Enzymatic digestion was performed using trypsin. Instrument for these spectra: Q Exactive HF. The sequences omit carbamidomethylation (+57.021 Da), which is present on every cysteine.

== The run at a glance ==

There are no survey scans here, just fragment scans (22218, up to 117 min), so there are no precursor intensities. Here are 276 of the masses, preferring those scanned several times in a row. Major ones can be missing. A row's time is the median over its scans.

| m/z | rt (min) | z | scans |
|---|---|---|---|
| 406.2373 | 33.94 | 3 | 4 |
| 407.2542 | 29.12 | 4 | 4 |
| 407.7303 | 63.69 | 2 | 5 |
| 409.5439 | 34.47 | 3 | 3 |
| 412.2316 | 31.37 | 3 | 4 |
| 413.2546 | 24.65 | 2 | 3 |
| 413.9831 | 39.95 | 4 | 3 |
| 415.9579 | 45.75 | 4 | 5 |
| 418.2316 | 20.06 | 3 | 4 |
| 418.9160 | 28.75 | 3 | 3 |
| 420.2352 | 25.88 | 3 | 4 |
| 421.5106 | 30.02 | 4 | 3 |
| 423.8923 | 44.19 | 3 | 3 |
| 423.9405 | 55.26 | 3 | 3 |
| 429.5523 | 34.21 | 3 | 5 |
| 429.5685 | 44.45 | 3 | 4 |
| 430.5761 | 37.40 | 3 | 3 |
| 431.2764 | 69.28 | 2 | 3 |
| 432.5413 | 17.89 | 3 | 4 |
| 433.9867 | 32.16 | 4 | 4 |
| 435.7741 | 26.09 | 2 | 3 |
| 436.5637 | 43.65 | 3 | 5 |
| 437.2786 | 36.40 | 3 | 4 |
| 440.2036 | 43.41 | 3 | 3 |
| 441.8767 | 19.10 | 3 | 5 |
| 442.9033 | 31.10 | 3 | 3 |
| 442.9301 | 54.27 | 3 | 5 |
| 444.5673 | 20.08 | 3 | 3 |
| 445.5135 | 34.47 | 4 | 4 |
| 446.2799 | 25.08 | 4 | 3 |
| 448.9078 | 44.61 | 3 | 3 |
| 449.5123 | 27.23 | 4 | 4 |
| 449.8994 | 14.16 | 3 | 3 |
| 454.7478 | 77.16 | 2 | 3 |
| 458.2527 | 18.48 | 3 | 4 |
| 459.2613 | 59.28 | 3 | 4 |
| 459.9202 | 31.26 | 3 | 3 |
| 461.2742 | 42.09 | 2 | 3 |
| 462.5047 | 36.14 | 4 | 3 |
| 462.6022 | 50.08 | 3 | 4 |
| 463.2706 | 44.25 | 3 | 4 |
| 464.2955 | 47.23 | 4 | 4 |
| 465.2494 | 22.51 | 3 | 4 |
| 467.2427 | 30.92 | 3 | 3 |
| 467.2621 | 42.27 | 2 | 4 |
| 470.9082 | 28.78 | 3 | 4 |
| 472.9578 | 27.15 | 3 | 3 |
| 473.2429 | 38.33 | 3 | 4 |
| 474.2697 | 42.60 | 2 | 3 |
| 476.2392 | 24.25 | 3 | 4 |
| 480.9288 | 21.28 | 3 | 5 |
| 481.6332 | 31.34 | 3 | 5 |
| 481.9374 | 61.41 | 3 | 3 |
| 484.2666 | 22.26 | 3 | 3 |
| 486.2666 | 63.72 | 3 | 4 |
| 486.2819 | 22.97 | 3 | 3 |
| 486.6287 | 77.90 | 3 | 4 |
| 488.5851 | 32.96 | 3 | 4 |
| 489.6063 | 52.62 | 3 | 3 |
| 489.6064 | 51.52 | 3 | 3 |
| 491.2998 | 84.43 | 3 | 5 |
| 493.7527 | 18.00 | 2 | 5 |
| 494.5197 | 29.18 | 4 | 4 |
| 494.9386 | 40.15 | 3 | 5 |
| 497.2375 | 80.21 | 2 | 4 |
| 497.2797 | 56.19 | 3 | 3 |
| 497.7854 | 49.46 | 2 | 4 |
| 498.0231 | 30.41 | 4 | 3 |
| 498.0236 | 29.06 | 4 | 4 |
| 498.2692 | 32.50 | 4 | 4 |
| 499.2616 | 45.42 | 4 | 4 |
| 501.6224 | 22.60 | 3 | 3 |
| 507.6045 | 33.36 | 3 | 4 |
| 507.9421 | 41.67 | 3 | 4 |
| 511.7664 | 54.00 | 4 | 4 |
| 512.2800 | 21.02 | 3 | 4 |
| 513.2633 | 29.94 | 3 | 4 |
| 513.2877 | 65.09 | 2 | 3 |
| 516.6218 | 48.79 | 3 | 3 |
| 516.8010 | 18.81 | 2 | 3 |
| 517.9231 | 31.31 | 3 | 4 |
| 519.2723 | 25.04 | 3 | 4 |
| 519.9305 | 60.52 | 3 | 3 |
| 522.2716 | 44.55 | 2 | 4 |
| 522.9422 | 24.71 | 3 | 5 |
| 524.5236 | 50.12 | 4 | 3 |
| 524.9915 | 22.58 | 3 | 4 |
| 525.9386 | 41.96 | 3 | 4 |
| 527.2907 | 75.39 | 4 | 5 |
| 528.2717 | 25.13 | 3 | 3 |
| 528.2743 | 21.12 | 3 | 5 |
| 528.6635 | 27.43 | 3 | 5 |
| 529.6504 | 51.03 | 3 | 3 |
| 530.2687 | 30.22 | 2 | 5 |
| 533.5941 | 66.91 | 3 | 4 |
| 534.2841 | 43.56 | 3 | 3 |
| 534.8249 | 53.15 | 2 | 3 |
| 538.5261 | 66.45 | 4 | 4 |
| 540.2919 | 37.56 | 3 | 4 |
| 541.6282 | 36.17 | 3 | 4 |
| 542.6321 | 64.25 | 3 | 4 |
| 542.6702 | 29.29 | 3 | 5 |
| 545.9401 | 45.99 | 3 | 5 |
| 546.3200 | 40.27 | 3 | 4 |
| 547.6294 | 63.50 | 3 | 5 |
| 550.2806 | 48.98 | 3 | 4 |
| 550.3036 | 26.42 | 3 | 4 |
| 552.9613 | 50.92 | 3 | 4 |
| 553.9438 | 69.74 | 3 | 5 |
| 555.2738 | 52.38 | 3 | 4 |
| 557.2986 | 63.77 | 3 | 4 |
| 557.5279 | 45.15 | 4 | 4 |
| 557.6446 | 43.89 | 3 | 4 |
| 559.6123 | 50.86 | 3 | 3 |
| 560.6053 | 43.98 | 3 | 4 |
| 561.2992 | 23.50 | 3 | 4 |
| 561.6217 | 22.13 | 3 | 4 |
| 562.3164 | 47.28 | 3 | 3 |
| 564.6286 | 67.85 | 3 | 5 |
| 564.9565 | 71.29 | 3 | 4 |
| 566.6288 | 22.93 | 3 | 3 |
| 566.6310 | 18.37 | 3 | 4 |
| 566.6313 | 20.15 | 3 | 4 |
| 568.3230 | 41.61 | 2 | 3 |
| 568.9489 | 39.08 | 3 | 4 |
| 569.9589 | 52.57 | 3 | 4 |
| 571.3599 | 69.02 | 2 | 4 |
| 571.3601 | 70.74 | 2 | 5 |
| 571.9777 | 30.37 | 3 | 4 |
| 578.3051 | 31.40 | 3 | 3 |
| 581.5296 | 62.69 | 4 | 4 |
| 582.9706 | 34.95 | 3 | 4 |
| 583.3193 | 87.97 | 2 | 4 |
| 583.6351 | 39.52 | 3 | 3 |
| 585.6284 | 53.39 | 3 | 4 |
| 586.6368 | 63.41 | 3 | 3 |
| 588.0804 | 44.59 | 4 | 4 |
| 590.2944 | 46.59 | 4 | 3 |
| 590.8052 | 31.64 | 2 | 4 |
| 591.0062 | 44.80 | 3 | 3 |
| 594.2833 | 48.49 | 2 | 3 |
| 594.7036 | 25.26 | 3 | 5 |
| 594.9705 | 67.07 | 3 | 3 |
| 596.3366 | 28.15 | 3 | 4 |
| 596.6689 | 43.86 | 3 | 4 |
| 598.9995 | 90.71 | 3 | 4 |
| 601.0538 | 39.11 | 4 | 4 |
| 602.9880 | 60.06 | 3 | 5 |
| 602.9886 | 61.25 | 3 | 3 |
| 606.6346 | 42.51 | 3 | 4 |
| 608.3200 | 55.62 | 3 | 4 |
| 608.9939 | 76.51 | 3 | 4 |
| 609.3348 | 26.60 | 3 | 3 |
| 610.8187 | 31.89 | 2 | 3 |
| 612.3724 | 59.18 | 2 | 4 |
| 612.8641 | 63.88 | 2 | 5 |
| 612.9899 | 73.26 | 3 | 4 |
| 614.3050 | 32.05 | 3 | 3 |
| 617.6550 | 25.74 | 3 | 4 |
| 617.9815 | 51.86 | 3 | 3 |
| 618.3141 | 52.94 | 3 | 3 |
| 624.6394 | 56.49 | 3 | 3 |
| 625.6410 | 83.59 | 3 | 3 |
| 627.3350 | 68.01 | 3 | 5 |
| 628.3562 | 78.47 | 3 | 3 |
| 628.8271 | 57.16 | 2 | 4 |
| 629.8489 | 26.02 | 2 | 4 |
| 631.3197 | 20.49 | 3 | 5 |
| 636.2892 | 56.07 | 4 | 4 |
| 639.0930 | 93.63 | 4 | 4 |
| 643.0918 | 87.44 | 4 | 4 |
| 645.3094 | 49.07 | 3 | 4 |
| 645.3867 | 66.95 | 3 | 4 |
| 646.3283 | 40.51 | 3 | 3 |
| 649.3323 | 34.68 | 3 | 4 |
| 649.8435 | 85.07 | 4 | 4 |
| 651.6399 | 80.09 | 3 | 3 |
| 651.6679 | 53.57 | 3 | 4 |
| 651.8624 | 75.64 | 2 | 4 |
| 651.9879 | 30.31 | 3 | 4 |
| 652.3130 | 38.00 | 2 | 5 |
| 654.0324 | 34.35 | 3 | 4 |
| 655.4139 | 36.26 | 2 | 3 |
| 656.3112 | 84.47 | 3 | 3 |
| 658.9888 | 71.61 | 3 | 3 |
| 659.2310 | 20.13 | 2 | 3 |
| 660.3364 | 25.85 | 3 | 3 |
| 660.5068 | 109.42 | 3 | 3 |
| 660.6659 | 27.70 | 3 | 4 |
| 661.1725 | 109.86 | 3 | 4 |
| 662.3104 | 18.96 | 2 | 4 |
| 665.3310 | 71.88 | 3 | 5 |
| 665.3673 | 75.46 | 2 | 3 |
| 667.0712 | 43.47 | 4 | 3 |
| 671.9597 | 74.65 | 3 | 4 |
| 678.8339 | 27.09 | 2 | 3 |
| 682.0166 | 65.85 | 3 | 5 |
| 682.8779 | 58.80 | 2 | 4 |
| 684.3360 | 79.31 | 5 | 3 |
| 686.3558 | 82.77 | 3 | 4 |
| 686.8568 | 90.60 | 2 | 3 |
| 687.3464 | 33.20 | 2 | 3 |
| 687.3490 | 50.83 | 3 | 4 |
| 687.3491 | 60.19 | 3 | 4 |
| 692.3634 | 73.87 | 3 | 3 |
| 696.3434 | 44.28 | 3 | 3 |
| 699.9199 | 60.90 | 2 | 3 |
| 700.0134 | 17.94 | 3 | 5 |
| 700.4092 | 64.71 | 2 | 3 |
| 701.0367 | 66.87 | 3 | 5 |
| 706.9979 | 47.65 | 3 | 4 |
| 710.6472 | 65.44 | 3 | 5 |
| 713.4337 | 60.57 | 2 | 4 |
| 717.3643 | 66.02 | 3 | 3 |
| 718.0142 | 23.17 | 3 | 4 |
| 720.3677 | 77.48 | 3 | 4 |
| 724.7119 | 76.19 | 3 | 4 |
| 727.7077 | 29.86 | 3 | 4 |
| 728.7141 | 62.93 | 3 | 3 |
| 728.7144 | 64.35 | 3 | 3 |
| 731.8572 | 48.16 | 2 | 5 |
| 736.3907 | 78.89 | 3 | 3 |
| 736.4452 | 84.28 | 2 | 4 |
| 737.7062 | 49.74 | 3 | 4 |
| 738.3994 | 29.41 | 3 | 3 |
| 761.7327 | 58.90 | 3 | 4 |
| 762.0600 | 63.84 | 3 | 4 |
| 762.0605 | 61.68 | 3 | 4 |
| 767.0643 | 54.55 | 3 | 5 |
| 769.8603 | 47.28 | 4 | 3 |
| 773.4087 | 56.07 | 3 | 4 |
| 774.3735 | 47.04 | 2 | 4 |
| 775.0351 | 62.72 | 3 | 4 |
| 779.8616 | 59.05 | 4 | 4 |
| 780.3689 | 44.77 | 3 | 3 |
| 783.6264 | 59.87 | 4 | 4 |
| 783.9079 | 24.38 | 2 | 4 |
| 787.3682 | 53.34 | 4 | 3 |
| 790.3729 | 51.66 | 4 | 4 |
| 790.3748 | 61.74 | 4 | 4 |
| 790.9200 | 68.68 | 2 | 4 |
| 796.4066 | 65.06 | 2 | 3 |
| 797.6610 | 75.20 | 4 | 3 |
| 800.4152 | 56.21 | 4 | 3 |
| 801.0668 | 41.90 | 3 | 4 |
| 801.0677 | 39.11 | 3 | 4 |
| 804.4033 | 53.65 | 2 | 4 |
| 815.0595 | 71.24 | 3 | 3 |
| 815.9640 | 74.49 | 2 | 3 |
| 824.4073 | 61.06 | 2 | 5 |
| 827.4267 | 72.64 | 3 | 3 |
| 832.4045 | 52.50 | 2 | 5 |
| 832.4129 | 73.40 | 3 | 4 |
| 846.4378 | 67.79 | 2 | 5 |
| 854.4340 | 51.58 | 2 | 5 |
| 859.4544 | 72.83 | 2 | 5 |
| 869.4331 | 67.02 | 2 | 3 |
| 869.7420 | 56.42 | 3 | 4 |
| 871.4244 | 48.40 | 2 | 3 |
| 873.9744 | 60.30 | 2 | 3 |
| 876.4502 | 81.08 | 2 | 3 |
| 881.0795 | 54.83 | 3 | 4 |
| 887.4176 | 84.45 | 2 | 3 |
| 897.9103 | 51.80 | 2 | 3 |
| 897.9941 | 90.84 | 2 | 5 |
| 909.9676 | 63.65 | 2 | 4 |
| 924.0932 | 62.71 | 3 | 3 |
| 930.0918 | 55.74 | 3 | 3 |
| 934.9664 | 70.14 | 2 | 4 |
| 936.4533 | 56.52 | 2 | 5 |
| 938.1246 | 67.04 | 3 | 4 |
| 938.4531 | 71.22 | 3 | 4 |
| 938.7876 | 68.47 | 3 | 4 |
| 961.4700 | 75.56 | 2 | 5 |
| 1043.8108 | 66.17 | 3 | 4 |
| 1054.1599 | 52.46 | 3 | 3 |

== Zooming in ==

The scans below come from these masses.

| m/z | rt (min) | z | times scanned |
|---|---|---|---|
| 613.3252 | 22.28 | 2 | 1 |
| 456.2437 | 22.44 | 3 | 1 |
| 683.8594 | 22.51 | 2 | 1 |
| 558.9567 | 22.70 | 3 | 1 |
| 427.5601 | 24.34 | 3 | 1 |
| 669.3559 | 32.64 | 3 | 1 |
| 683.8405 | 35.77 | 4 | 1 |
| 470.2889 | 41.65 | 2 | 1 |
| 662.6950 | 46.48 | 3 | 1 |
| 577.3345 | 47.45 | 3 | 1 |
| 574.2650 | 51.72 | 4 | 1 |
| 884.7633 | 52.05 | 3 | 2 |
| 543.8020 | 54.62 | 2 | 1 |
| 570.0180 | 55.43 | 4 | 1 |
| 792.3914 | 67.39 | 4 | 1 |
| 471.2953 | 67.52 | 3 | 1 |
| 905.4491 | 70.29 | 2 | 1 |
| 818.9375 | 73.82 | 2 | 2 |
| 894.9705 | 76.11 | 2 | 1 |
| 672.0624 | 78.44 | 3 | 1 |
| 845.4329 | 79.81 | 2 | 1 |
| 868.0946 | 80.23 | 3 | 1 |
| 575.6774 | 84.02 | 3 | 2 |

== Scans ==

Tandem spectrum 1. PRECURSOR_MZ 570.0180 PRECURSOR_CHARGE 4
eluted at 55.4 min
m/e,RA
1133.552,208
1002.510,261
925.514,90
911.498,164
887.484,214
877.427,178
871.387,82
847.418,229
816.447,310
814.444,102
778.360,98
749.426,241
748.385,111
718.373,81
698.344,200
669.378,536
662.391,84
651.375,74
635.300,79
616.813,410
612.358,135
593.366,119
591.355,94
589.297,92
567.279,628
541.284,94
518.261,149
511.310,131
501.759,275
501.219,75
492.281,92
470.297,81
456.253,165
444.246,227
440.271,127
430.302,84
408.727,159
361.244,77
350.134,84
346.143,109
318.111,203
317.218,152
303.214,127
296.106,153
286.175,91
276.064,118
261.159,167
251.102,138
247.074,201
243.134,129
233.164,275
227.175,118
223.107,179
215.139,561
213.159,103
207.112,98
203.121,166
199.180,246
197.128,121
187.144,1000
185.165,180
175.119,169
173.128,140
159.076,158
Fragment assignments: y2 +RK 303.21, y3 +H 440.27, y4 +A 511.31, y5 +T 612.36, y6 +G 669.38, y7 +F 816.45, y7++ 408.73, y8 +A 887.48, y8++ 444.25, y9 +D 1002.51, y9++ 501.76, y10 +M 1133.55, y10++ 567.28, y11++ +V 616.81, y12++ +Y 698.34, y13++ +C 778.36, y15++ +AD 871.39, b2 +TL 215.14, b3 +A 286.18, y6-H2O 651.38, b2-H2O 197.13, b5-H2O 518.26, b6-H2O 589.30, a2 187.14, internal AS 159.08, internal SY-CO 223.11, internal MD 247.07, internal SY 251.10, internal DC 276.06, internal MDA 318.11, internal VMD 346.14, internal YAD 350.13
Best match: TLASYADCYVMDAFGTAHRK 99%

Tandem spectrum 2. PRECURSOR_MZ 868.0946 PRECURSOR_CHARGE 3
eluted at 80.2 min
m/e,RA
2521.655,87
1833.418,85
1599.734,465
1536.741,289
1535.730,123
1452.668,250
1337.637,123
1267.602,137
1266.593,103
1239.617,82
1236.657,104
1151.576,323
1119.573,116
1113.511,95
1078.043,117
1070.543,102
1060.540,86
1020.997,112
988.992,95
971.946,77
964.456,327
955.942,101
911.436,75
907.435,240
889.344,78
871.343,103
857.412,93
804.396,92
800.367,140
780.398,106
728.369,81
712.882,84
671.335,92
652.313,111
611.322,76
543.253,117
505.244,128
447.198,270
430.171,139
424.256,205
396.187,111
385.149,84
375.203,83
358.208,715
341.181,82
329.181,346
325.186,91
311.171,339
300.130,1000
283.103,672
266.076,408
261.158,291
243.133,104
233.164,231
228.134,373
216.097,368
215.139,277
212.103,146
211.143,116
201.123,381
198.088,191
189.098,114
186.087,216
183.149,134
Fragment assignments: y2 +NK 261.16, y3 +P 358.21, y4 +M[Oxidation] 505.24, y5 +F 652.31, y6 +K 780.40, y9 +ELE 1151.58, y10 +D 1266.59, y11 +A 1337.64, y12 +D 1452.67, y13 +F 1599.73, y13++ 800.37, y15++ +TI 907.44, y16++ +N 964.46, y17++ +L 1021.00, b3 +NGQ 300.13, b4 +F 447.20, y3-NH3 341.18, y13-CH4SO 1535.73, y16-NH3++ 955.94, b3-NH3 283.10, b4-NH3 430.17, b5-NH3 543.25, internal GQ 186.09, internal NT-H2O 198.09, internal PN 212.10, internal TI 215.14, internal NT 216.10, internal LN 228.13, internal EL 243.13, internal LNT-H2O 311.17, internal LNT 329.18, y10 M+1 1267.60, y13-CH4SO M+1 1536.74
Best match: NGQFLLNTIFDADELEKFM[Oxidation]PNK as its M+2 isotope 98%

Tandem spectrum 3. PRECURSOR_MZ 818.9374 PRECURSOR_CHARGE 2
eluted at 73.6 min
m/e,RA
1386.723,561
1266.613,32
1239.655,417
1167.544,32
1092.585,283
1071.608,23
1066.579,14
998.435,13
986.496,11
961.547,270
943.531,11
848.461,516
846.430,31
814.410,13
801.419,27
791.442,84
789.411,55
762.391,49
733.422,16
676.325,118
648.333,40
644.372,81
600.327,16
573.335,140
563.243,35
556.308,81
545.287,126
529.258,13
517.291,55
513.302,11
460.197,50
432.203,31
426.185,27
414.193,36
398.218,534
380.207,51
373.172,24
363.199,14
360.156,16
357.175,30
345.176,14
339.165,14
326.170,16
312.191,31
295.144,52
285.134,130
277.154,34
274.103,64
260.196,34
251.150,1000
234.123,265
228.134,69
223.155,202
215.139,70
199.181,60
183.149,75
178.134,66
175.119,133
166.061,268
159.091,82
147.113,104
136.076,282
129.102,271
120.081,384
Fragment assignments: y1 +R 175.12, y3 +TS 363.20, y5 +PL 573.34, y6 +A 644.37, y7 +F 791.44, y8 +G 848.46, y9 +L 961.55, y10 +M 1092.59, y11 +F 1239.66, y12 +F 1386.72, y13++ +H 762.39, b2 +LH 251.15, b3 +F 398.22, b4 +F 545.29, b5 +M 676.33, b6 +L 789.41, b7 +G 846.43, y5-NH3 556.31, y9-H2O 943.53, b3-H2O 380.21, a2 223.16, a4 517.29, a5 648.33, internal LT 215.14, internal HF 285.13, internal FF 295.14, internal PLT 312.19, internal FFM 426.19, internal HFF 432.20, internal HFFM 563.24, immonium F 120.08
Best match: LHFFMLGFAPLTSR 75%

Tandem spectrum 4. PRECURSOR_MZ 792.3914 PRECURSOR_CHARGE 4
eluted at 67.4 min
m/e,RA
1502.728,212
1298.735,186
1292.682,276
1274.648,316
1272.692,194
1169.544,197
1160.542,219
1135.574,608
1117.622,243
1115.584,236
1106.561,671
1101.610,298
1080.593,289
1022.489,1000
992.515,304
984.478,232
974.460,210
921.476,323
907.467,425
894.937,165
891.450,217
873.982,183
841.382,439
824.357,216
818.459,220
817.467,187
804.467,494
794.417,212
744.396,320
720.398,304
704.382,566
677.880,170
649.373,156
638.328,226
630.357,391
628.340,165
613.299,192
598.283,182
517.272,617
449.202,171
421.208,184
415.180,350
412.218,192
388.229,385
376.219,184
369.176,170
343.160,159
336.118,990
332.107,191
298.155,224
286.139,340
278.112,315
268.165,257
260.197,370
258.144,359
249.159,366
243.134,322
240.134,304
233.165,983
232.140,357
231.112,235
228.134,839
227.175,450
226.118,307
Fragment assignments: y3 +TQK 376.22, y7 804.47, y10 +EAL 1117.62, y16++ 894.94, y27+++ 1022.49, b3 +VDA 286.14, b4 +E 415.18, y21-NH3++ 1160.54, a3 258.14
Best match: VDAEVWKQGDTFSCMVGHEALPLAFTQK as its M+2 isotope 85%; alternatively VDAEVWKQ[Deamidated]GDTFSCMVGHEALPLAFTQK as its M+1 isotope 5%
The 1 Da shift has two readings: isotope or deamidation.

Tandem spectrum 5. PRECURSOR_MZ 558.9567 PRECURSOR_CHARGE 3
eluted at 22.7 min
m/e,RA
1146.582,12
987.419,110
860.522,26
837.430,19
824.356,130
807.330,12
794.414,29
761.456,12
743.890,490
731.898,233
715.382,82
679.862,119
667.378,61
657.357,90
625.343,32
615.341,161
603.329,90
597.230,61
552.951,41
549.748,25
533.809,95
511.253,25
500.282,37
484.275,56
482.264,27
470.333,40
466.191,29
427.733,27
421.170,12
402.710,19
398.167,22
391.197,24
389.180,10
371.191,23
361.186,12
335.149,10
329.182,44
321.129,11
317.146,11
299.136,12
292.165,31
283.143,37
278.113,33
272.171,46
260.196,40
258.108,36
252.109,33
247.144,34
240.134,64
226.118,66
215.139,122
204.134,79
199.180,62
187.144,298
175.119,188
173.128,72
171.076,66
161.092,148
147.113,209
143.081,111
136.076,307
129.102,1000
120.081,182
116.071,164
Fragment assignments: no assignments
Best match: not identified

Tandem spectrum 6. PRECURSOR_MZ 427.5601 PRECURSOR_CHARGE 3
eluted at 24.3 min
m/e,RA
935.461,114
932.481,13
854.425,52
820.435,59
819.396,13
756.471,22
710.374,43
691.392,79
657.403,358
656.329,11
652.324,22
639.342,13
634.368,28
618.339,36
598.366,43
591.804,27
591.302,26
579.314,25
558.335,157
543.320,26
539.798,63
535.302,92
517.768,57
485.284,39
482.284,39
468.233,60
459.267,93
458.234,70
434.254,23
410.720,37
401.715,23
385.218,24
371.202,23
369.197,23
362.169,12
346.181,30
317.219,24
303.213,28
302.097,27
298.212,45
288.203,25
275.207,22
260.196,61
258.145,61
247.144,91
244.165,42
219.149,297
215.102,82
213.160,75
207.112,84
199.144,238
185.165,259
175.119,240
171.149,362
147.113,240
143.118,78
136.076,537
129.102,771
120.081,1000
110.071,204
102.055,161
Fragment assignments: y1 +R 175.12, y2 +K 303.21, y3 +M 434.25, y4 +T 535.30, y5 +V 634.37, y6 +G 691.39, y7 +E 820.44, y7++ 410.72, y8 +D 935.46, y8++ 468.23, y9++ +V 517.77, y10++ +F 591.30, b2 +VF 247.14, y7-H2O++ 401.72, a2 219.15, internal GVT 258.15, internal DEG 302.10, internal FVD 362.17, immonium E 102.06, immonium F 120.08, y10++ M+1 591.80
Best match: VFVDEGVTMKR 99%

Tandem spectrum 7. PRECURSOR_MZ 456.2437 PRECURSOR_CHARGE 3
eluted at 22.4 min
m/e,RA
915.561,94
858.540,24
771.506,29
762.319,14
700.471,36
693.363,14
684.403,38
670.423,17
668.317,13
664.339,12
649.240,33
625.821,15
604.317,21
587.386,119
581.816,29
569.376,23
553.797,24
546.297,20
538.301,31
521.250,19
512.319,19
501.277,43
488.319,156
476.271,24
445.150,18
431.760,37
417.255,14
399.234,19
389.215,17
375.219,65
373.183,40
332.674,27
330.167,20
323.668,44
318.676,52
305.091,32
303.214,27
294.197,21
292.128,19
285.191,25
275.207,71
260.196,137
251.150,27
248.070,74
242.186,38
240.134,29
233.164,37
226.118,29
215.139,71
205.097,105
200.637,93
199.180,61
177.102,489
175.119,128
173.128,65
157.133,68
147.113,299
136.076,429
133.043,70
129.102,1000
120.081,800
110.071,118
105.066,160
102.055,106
Fragment assignments: y1 +K 147.11, y2 +K 275.21, y5 +GGV 488.32, y6 +V 587.39, y6++ 294.20, y7 +I 700.47, y8 +A 771.51, y9 +S 858.54, y10 +G 915.56, y11++ +C 538.30, y12++ +S 581.82, b2 +GF 205.10, b3 +S 292.13, y1-H2O 129.10, b7-H2O 649.24, b8-H2O 762.32, a2 177.10, internal SC 248.07, internal GVK 285.19, internal SCG 305.09, immonium F 120.08, immonium C(cam) 133.04
Best match: GFSCGSAIVGGVKK 99%

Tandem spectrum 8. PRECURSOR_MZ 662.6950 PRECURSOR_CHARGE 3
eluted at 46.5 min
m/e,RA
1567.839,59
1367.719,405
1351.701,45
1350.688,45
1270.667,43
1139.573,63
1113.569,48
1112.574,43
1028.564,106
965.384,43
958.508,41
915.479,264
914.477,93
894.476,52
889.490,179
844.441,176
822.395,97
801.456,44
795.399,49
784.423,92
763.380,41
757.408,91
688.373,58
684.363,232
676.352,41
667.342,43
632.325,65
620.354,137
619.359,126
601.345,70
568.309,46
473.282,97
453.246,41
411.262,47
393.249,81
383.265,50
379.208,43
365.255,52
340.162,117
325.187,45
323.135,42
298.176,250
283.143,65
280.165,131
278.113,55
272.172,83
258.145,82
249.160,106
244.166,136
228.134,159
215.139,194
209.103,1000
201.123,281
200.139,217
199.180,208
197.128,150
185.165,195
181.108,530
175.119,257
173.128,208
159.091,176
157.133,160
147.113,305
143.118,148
Fragment assignments: y1 +R 175.12, y4 +GLQ 473.28, y5 +F 620.35, y6 +H 757.41, y6++ 379.21, y7 +S 844.44, y8 +A 915.48, y9 +L 1028.56, y11 +NQ 1270.67, y12 +P 1367.72, y12++ 684.36, y14 +SL 1567.84, y14++ 784.42, y16++ +PI 889.49, b2 +HA 209.10, b6 619.36, b9 +PNQ 958.51, y12-NH3 1350.69, b6-H2O 601.35, a2 181.11, internal IS-CO 173.13, internal IS 201.12, internal PIS-H2O 280.17, internal PIS 298.18, internal LPN 325.19, internal PNQ 340.16, internal PISL 411.26, internal LPNQ 453.25, y12-NH3 M+1 1351.70
Best match: HAPISLPNQLASHFGLQR 99%

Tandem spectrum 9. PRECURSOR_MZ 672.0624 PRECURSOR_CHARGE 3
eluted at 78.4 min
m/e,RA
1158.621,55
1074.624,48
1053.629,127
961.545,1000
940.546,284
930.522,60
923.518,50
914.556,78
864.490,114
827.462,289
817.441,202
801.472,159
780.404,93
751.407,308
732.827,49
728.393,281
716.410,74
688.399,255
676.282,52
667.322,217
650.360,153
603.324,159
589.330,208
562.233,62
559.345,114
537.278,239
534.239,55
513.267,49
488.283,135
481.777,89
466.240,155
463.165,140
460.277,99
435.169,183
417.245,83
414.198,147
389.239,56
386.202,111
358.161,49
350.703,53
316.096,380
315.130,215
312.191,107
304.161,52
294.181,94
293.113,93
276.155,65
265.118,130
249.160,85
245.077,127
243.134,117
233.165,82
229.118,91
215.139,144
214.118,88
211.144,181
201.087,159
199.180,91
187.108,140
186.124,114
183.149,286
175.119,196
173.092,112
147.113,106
Fragment assignments: y1 +R 175.12, y4 +GYA 466.24, y5 +A 537.28, y6 +L 650.36, y7 +T 751.41, y8 +L 864.49, y9 +P 961.55, y10 +I 1074.62, b7 728.39, b8 +V 827.46, b9 +L 940.55, b10 +I 1053.63, b9-NH3 923.52, internal PLT-H2O 294.18, internal PLT 312.19
Best match: GLDKSNLVLIPLTLAGYAR 99%

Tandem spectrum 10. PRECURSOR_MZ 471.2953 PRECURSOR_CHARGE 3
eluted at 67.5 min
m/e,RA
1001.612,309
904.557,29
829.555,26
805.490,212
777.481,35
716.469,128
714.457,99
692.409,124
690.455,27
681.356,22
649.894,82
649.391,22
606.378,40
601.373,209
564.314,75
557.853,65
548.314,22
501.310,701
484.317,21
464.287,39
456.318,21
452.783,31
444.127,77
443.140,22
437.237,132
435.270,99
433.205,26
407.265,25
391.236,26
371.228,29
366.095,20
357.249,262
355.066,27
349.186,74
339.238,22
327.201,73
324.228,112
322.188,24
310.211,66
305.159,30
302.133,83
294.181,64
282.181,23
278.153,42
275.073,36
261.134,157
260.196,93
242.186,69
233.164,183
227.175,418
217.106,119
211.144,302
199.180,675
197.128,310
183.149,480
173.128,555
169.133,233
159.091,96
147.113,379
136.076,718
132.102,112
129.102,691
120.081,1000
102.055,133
Fragment assignments: y2 +FR 322.19, y3 +I 435.27, y4 +E 564.31, y5 +K 692.41, y6 +L 805.49, y7 +V 904.56, y7++ 452.78, y8 +P 1001.61, y8++ 501.31, y9++ +L 557.85, y10++ +P 606.38, y11++ +S 649.89, y2-NH3 305.16, a2 173.13, internal LPV 310.21, internal LKE 371.23, internal PLPV 407.27, immonium E 102.06, immonium F 120.08
Best match: ISPLPVLKEIFR 99%

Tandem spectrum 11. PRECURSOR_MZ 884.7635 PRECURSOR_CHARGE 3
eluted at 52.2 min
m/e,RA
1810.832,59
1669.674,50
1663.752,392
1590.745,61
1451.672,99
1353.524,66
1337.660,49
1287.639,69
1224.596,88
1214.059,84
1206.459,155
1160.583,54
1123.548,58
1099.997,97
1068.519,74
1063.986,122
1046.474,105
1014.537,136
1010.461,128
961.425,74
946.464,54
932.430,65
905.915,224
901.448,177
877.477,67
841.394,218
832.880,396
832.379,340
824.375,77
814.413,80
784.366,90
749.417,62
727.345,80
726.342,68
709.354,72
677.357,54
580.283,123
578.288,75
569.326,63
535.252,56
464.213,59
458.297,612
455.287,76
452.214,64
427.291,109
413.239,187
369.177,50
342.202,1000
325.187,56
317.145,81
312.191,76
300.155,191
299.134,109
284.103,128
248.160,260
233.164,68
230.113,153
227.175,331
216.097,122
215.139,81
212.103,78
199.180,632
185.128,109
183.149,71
Fragment assignments: y2 +TK 248.16, y4 +PL 458.30, y6 +YQ 749.42, y7 +Q 877.48, y8 +H 1014.54, y12 1451.67, y12++ 726.34, y14 +PD 1663.75, y14++ 832.38, y15 +F 1810.83, y15++ 905.92, y18++ +STQ 1063.99, b2 +II 227.18, b3 +D 342.20, b4 +I 455.29, y5-NH3 569.33, y9-NH3 1160.58, y16-NH3++ 961.43, a2 199.18, a4 427.29, internal IA 185.13, internal TQ-H2O 212.10, internal LT 215.14, internal TQ 230.11, internal STQ-H2O 299.13, internal DIA 300.16, internal PLT 312.19, internal STQ 317.15, internal IDIA 413.24, internal STQF 464.21, y14++ M+1 832.88
Best match: IIDIASTQFPDGGCYHQYQPLTK 99%

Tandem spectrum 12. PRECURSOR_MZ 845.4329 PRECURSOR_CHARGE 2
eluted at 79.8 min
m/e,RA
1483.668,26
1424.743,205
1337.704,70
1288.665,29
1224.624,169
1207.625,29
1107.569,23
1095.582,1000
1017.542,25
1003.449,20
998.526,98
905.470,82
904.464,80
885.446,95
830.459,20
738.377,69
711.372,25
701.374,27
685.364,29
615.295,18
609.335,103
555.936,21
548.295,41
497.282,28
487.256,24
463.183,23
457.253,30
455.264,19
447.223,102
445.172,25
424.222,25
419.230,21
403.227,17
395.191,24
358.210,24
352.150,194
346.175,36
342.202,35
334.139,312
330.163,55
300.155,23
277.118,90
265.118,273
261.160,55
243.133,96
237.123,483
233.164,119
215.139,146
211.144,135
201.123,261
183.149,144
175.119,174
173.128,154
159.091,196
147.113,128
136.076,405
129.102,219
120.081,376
Fragment assignments: y1 +R 175.12, y5 609.34, y6 +E 738.38, y7 +F 885.45, y8 +L 998.53, y9 +P 1095.58, y9++ 548.30, y10 +E 1224.62, y11 +L 1337.70, y12 +S 1424.74, b2 +TY 265.12, b3 +S 352.15, y3-NH3 358.21, b3-H2O 334.14, b4-H2O 447.22, a2 237.12, internal SL-CO 173.13, internal PL-CO 183.15, internal SL 201.12, internal PL 211.14, internal LE-CO 215.14, internal LF-CO 233.16, internal LE 243.13, internal LF 261.16, internal FE 277.12, internal SLE 330.16, internal EPLF 487.26, immonium F 120.08, immonium Y 136.08
Best match: TYSLEPLFEAYISR as its M+1 isotope 99%

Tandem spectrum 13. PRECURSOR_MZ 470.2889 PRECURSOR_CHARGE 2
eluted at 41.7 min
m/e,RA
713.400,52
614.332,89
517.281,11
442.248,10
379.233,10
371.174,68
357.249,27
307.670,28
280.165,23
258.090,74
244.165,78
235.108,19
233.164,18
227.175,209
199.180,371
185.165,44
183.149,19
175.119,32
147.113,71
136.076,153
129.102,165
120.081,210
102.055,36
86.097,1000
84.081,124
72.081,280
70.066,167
Fragment assignments: y1 +K 147.11, y2 +P 244.17, y3 +I 357.25, y4 +C 517.28, y5 +P 614.33, y5++ 307.67, y6 +V 713.40, b2 +LI 227.18, y1-H2O 129.10, a2 199.18, internal PC 258.09, internal PCI 371.17, immonium P 70.07, immonium V 72.08, immonium K-NH3 84.08, immonium L/I 86.10
Best match: LIVPCIPK 99%

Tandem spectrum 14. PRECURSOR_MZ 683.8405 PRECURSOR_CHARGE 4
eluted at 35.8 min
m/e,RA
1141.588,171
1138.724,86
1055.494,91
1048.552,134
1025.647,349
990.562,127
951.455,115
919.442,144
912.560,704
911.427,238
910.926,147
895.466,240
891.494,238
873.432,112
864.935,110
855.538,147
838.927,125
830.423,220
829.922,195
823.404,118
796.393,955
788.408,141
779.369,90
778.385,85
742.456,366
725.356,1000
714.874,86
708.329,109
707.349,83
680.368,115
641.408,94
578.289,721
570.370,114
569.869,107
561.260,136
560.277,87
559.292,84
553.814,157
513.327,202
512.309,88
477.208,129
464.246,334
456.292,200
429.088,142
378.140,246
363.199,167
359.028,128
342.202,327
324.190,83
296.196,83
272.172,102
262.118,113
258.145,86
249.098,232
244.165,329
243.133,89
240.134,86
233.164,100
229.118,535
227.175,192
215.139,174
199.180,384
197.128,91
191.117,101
Fragment assignments: y3 +TSR 363.20, y4 +T 464.25, y5 +N 578.29, y6 +F 725.36, y7 +A 796.39, y8 +V 895.47, y9 +C 1055.49, b12++ 680.37, b14++ +SE 788.41, b15++ +T 838.93, y5-H2O 560.28, y5-NH3 561.26, y6-H2O 707.35, y6-NH3 708.33, y7-H2O 778.39, y7-NH3 779.37, b13-H2O++ 714.87, b15-H2O++ 829.92, b15-NH3++ 830.42
Best match: AKVENYKELGLNSETCVAFNTTSR as its M+1 isotope 90%

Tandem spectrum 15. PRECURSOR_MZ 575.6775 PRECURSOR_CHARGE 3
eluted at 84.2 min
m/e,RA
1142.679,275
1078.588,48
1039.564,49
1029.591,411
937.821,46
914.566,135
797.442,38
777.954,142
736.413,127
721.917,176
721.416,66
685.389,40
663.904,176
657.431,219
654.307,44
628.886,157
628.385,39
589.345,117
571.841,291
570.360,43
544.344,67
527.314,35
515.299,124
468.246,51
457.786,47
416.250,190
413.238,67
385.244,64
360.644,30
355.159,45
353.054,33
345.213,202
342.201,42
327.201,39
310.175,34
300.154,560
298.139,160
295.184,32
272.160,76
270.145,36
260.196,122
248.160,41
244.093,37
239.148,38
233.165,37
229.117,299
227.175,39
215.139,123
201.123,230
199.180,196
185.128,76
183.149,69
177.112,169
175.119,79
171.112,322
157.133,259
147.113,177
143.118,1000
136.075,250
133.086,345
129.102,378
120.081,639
Fragment assignments: y1 +K 147.11, y2 +T 248.16, y3 +P 345.21, y4 +A 416.25, y5 +K 544.34, y6 +L 657.43, y9 +GSI 914.57, y9++ 457.79, y10 +D 1029.59, y10++ 515.30, y11 +L 1142.68, y11++ 571.84, y12++ +I 628.39, y13++ +A 663.90, y14++ +D 721.42, y15++ +I 777.95, b2 +GI 171.11, y1-H2O 129.10, y3-H2O 327.20, y5-NH3 527.31, a2 143.12, internal AI-CO 157.13, internal AI 185.13, internal II-CO 199.18, internal SI 201.12, internal II 227.18, internal ID 229.12, internal APT 270.15, internal IDA 300.15, internal IID 342.20, internal IIDA 413.24
Best match: GIIDAILDGSILKAPTK 99%

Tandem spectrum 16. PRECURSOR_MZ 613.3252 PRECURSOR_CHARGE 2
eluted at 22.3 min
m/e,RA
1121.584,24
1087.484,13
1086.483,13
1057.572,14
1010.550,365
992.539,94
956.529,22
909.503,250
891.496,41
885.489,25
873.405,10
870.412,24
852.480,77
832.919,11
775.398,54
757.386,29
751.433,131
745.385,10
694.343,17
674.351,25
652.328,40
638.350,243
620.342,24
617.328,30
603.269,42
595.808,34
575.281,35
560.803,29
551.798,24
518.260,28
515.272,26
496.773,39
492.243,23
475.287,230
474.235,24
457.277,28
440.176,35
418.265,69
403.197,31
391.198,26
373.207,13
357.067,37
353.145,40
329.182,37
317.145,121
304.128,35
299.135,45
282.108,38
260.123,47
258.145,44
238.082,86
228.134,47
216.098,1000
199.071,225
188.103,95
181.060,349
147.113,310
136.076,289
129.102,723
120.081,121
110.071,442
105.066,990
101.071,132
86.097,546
Fragment assignments: y1 +K 147.11, y4 +TVA 418.27, y5 +G 475.29, y6 +Y 638.35, y7 +L 751.43, y8 +T 852.48, y9 +G 909.50, y10 +T 1010.55, b2 +SQ 216.10, b3 +T 317.15, y1-H2O 129.10, y5-H2O 457.28, y6-H2O 620.34, y9-H2O 891.50, y10-H2O 992.54, y10-H2O++ 496.77, y11-NH3 1121.58, y11-H2O++ 560.80, b2-NH3 199.07, b3-H2O 299.14, a2 188.10, internal GTV 258.15, internal TGT 260.12, internal GTVA 329.18, internal TGTL 373.21, immonium L/I 86.10, immonium Q 101.07, immonium Y 136.08
Best match: SQTGTLYGTVAK 99%

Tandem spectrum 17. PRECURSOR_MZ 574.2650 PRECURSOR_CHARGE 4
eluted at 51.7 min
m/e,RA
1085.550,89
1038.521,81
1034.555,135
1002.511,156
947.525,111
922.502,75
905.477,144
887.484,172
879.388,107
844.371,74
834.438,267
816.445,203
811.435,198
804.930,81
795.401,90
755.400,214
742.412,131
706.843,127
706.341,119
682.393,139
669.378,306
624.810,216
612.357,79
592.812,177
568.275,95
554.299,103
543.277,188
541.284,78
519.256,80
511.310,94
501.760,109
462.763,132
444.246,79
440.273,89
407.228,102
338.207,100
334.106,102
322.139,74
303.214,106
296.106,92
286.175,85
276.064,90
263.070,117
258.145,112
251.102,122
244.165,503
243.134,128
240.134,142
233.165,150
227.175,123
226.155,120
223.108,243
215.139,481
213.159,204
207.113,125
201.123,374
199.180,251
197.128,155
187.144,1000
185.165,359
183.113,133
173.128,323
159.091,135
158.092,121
Fragment assignments: y2 +RK 303.21, y3 +H 440.27, y4 +A 511.31, y5 +T 612.36, y6 +G 669.38, y7 +F 816.45, y8 +A 887.48, y8++ 444.25, y9 +D 1002.51, y9++ 501.76, y11++ +VM[Oxidation] 624.81, y12++ +Y 706.34, y15++ +ADC 879.39, b2 +TL 215.14, b3 +A 286.18, y10-CH4SO 1085.55, y11-CH4SO++ 592.81, b2-H2O 197.13, a2 187.14, internal ASY 322.14, internal M[Oxidation]DA 334.11, y12++ M+1 706.84
Best match: TLASYADCYVM[Oxidation]DAFGTAHRK as its M+1 isotope 99%

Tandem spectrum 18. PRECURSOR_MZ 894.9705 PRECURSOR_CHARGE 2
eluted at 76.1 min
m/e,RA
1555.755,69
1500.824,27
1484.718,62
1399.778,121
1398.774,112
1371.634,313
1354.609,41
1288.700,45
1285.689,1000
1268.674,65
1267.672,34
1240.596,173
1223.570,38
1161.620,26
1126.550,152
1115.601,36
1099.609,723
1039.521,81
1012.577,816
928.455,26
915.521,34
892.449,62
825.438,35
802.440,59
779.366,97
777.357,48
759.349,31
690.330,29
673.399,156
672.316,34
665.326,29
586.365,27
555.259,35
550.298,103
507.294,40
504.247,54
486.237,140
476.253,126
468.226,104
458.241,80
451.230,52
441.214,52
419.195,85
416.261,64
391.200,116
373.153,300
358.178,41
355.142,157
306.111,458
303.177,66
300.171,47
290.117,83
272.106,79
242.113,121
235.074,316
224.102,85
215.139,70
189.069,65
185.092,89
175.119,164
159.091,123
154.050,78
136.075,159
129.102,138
Fragment assignments: no assignments
Best match: not identified

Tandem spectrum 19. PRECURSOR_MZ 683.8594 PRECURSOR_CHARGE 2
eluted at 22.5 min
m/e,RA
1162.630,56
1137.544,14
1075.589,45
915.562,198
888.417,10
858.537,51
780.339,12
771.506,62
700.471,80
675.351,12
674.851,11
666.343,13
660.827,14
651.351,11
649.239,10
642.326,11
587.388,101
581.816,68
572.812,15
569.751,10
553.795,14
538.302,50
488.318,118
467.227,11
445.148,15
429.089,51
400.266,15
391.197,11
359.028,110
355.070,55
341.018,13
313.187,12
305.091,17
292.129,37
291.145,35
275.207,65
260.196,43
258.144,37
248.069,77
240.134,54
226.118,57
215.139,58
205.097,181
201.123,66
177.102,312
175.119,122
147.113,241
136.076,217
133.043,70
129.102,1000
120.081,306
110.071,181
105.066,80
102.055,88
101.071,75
Same neutral mass as scan 7, at another charge and at about the same time. The peaks in common include scan 7's y5, y6, y7, y8, y9, y10, y11++ and y12++.
Fragment assignments: y1 +K 147.11, y2 +K 275.21, y5 +GGV 488.32, y6 +V 587.39, y7 +I 700.47, y8 +A 771.51, y9 +S 858.54, y10 +G 915.56, y11 +C 1075.59, y11++ 538.30, y12 +S 1162.63, y12++ 581.82, b2 +GF 205.10, b3 +S 292.13, b8 780.34, y1-H2O 129.10, y12-H2O++ 572.81, b7-H2O 649.24, a2 177.10, prec-H2O++ 674.85, prec-NH3++ 675.35, internal SC 248.07, internal SCG 305.09, internal VGGV 313.19, immonium F 120.08, immonium C(cam) 133.04
Best match: GFSCGSAIVGGVKK 99%

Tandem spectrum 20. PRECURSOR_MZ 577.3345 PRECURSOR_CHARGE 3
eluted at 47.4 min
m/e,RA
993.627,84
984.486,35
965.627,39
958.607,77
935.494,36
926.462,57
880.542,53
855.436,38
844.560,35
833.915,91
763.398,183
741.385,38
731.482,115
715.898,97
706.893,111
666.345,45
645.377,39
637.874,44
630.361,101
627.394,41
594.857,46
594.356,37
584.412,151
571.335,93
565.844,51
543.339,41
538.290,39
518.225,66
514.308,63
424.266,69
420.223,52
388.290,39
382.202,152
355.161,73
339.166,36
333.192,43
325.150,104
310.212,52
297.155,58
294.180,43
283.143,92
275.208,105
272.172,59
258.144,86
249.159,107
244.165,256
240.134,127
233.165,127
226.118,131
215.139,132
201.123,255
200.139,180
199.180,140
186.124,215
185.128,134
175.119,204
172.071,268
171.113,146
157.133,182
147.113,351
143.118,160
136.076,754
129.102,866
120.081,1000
Fragment assignments: y1 +K 147.11, y2 +K 275.21, y3 +I 388.29, y5 +PV 584.41, y6 +F 731.48, y7 +I 844.56, y8 +N 958.61, y10++ +TE 594.86, y11++ +T 645.38, b2 +GN 172.07, y1-H2O 129.10, b4-NH3 325.15, prec-H2O+++ 571.34, internal GVT-H2O 240.13, internal GVT 258.14, internal PVI 310.21, immonium F 120.08
Best match: GNIGVTTENIFPVIKK 99%

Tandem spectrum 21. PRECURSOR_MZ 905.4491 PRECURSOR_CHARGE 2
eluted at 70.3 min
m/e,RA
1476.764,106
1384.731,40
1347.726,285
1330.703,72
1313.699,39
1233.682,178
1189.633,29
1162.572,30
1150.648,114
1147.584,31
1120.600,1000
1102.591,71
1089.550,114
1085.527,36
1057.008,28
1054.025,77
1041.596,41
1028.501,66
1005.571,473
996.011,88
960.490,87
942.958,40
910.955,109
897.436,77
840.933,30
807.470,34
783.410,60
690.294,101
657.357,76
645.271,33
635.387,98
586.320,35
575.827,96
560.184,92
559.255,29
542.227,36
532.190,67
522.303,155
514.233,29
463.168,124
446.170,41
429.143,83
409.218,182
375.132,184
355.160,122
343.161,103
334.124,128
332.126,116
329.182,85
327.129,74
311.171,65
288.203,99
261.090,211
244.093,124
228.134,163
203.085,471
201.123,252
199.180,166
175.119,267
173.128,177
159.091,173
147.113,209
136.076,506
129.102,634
Fragment assignments: no assignments
Best match: unassigned

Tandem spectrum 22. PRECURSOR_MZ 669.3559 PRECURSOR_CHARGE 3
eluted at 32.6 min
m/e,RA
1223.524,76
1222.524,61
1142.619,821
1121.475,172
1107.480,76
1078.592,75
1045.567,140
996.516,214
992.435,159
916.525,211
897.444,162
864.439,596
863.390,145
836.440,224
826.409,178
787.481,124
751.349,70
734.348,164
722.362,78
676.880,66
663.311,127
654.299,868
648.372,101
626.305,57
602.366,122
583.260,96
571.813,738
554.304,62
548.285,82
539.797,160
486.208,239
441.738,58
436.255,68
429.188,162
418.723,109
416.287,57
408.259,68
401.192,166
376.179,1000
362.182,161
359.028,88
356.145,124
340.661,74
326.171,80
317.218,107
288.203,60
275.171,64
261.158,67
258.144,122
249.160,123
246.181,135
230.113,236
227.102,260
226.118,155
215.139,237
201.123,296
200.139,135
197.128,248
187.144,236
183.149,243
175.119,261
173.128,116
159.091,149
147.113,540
Fragment assignments: y1 +K 147.11, y2 +V 246.18, y3 +A 317.22, y4 +V 416.29, y5 +W 602.37, y7 +GK 787.48, y8 +E 916.53, y9 +E 1045.57, y10 +P 1142.62, y10++ 571.81, y12++ +PI 676.88, b4 429.19, b5 +G 486.21, b6 +P 583.26, b7 +A 654.30, b8 +P 751.35, b8++ 376.18, b9 +I 864.44, a4 401.19, a7 626.31, a9 836.44, internal GPA 226.12, internal PE 227.10, internal PEE 356.15, immonium W 159.09
Best match: GAYHGPAPIPEEGKWVAVK 99%

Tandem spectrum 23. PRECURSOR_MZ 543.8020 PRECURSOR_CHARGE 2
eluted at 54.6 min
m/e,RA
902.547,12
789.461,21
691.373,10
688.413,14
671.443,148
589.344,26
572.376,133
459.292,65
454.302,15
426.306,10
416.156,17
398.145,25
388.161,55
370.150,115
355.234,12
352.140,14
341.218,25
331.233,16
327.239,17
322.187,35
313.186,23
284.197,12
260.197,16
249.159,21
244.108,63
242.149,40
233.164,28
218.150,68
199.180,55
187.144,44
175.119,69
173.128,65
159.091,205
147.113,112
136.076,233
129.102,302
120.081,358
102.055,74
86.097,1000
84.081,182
Fragment assignments: y1 +K 147.11, y2 +A 218.15, y3 +L 331.23, y5 +AG 459.29, y6 +L 572.38, y7 +V 671.44, b4 416.16, y1-H2O 129.10, b4-H2O 398.15, a4 388.16, internal LAG 242.15, internal GW 244.11, internal VLA 284.20, internal AGLA 313.19, internal VLAG 341.22, internal LAGL 355.23, immonium K-NH3 84.08, immonium L/I 86.10, immonium W 159.09
Best match: GDGWVLAGLAK 99%

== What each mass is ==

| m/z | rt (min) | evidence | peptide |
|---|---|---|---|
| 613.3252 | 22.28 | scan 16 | SQTGTLYGTVAK |
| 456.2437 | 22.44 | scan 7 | GFSCGSAIVGGVKK |
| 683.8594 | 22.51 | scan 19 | GFSCGSAIVGGVKK |
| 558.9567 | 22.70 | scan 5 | no label |
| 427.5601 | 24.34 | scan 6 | VFVDEGVTMKR |
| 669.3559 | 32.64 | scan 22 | GAYHGPAPIPEEGKWVAVK |
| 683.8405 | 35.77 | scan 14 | AKVENYKELGLNSETCVAFNTTSR as its M+1 isotope |
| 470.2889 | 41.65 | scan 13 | LIVPCIPK |
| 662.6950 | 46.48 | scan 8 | HAPISLPNQLASHFGLQR |
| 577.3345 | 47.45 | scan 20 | GNIGVTTENIFPVIKK |
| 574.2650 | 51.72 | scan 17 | TLASYADCYVM[Oxidation]DAFGTAHRK as its M+1 isotope |
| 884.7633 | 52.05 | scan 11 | IIDIASTQFPDGGCYHQYQPLTK |
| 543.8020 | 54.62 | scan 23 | GDGWVLAGLAK |
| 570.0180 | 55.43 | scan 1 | TLASYADCYVMDAFGTAHRK |
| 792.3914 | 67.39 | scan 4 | VDAEVWKQGDTFSCMVGHEALPLAFTQK as its M+2 isotope |
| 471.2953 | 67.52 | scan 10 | ISPLPVLKEIFR |
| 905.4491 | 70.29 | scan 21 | no label |
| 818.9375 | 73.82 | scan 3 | LHFFMLGFAPLTSR (uncertain) |
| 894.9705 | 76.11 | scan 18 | no label |
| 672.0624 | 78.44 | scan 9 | GLDKSNLVLIPLTLAGYAR |
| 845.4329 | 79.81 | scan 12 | TYSLEPLFEAYISR as its M+1 isotope |
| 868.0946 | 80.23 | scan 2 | NGQFLLNTIFDADELEKFM[Oxidation]PNK as its M+2 isotope |
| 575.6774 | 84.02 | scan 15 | GIIDAILDGSILKAPTK |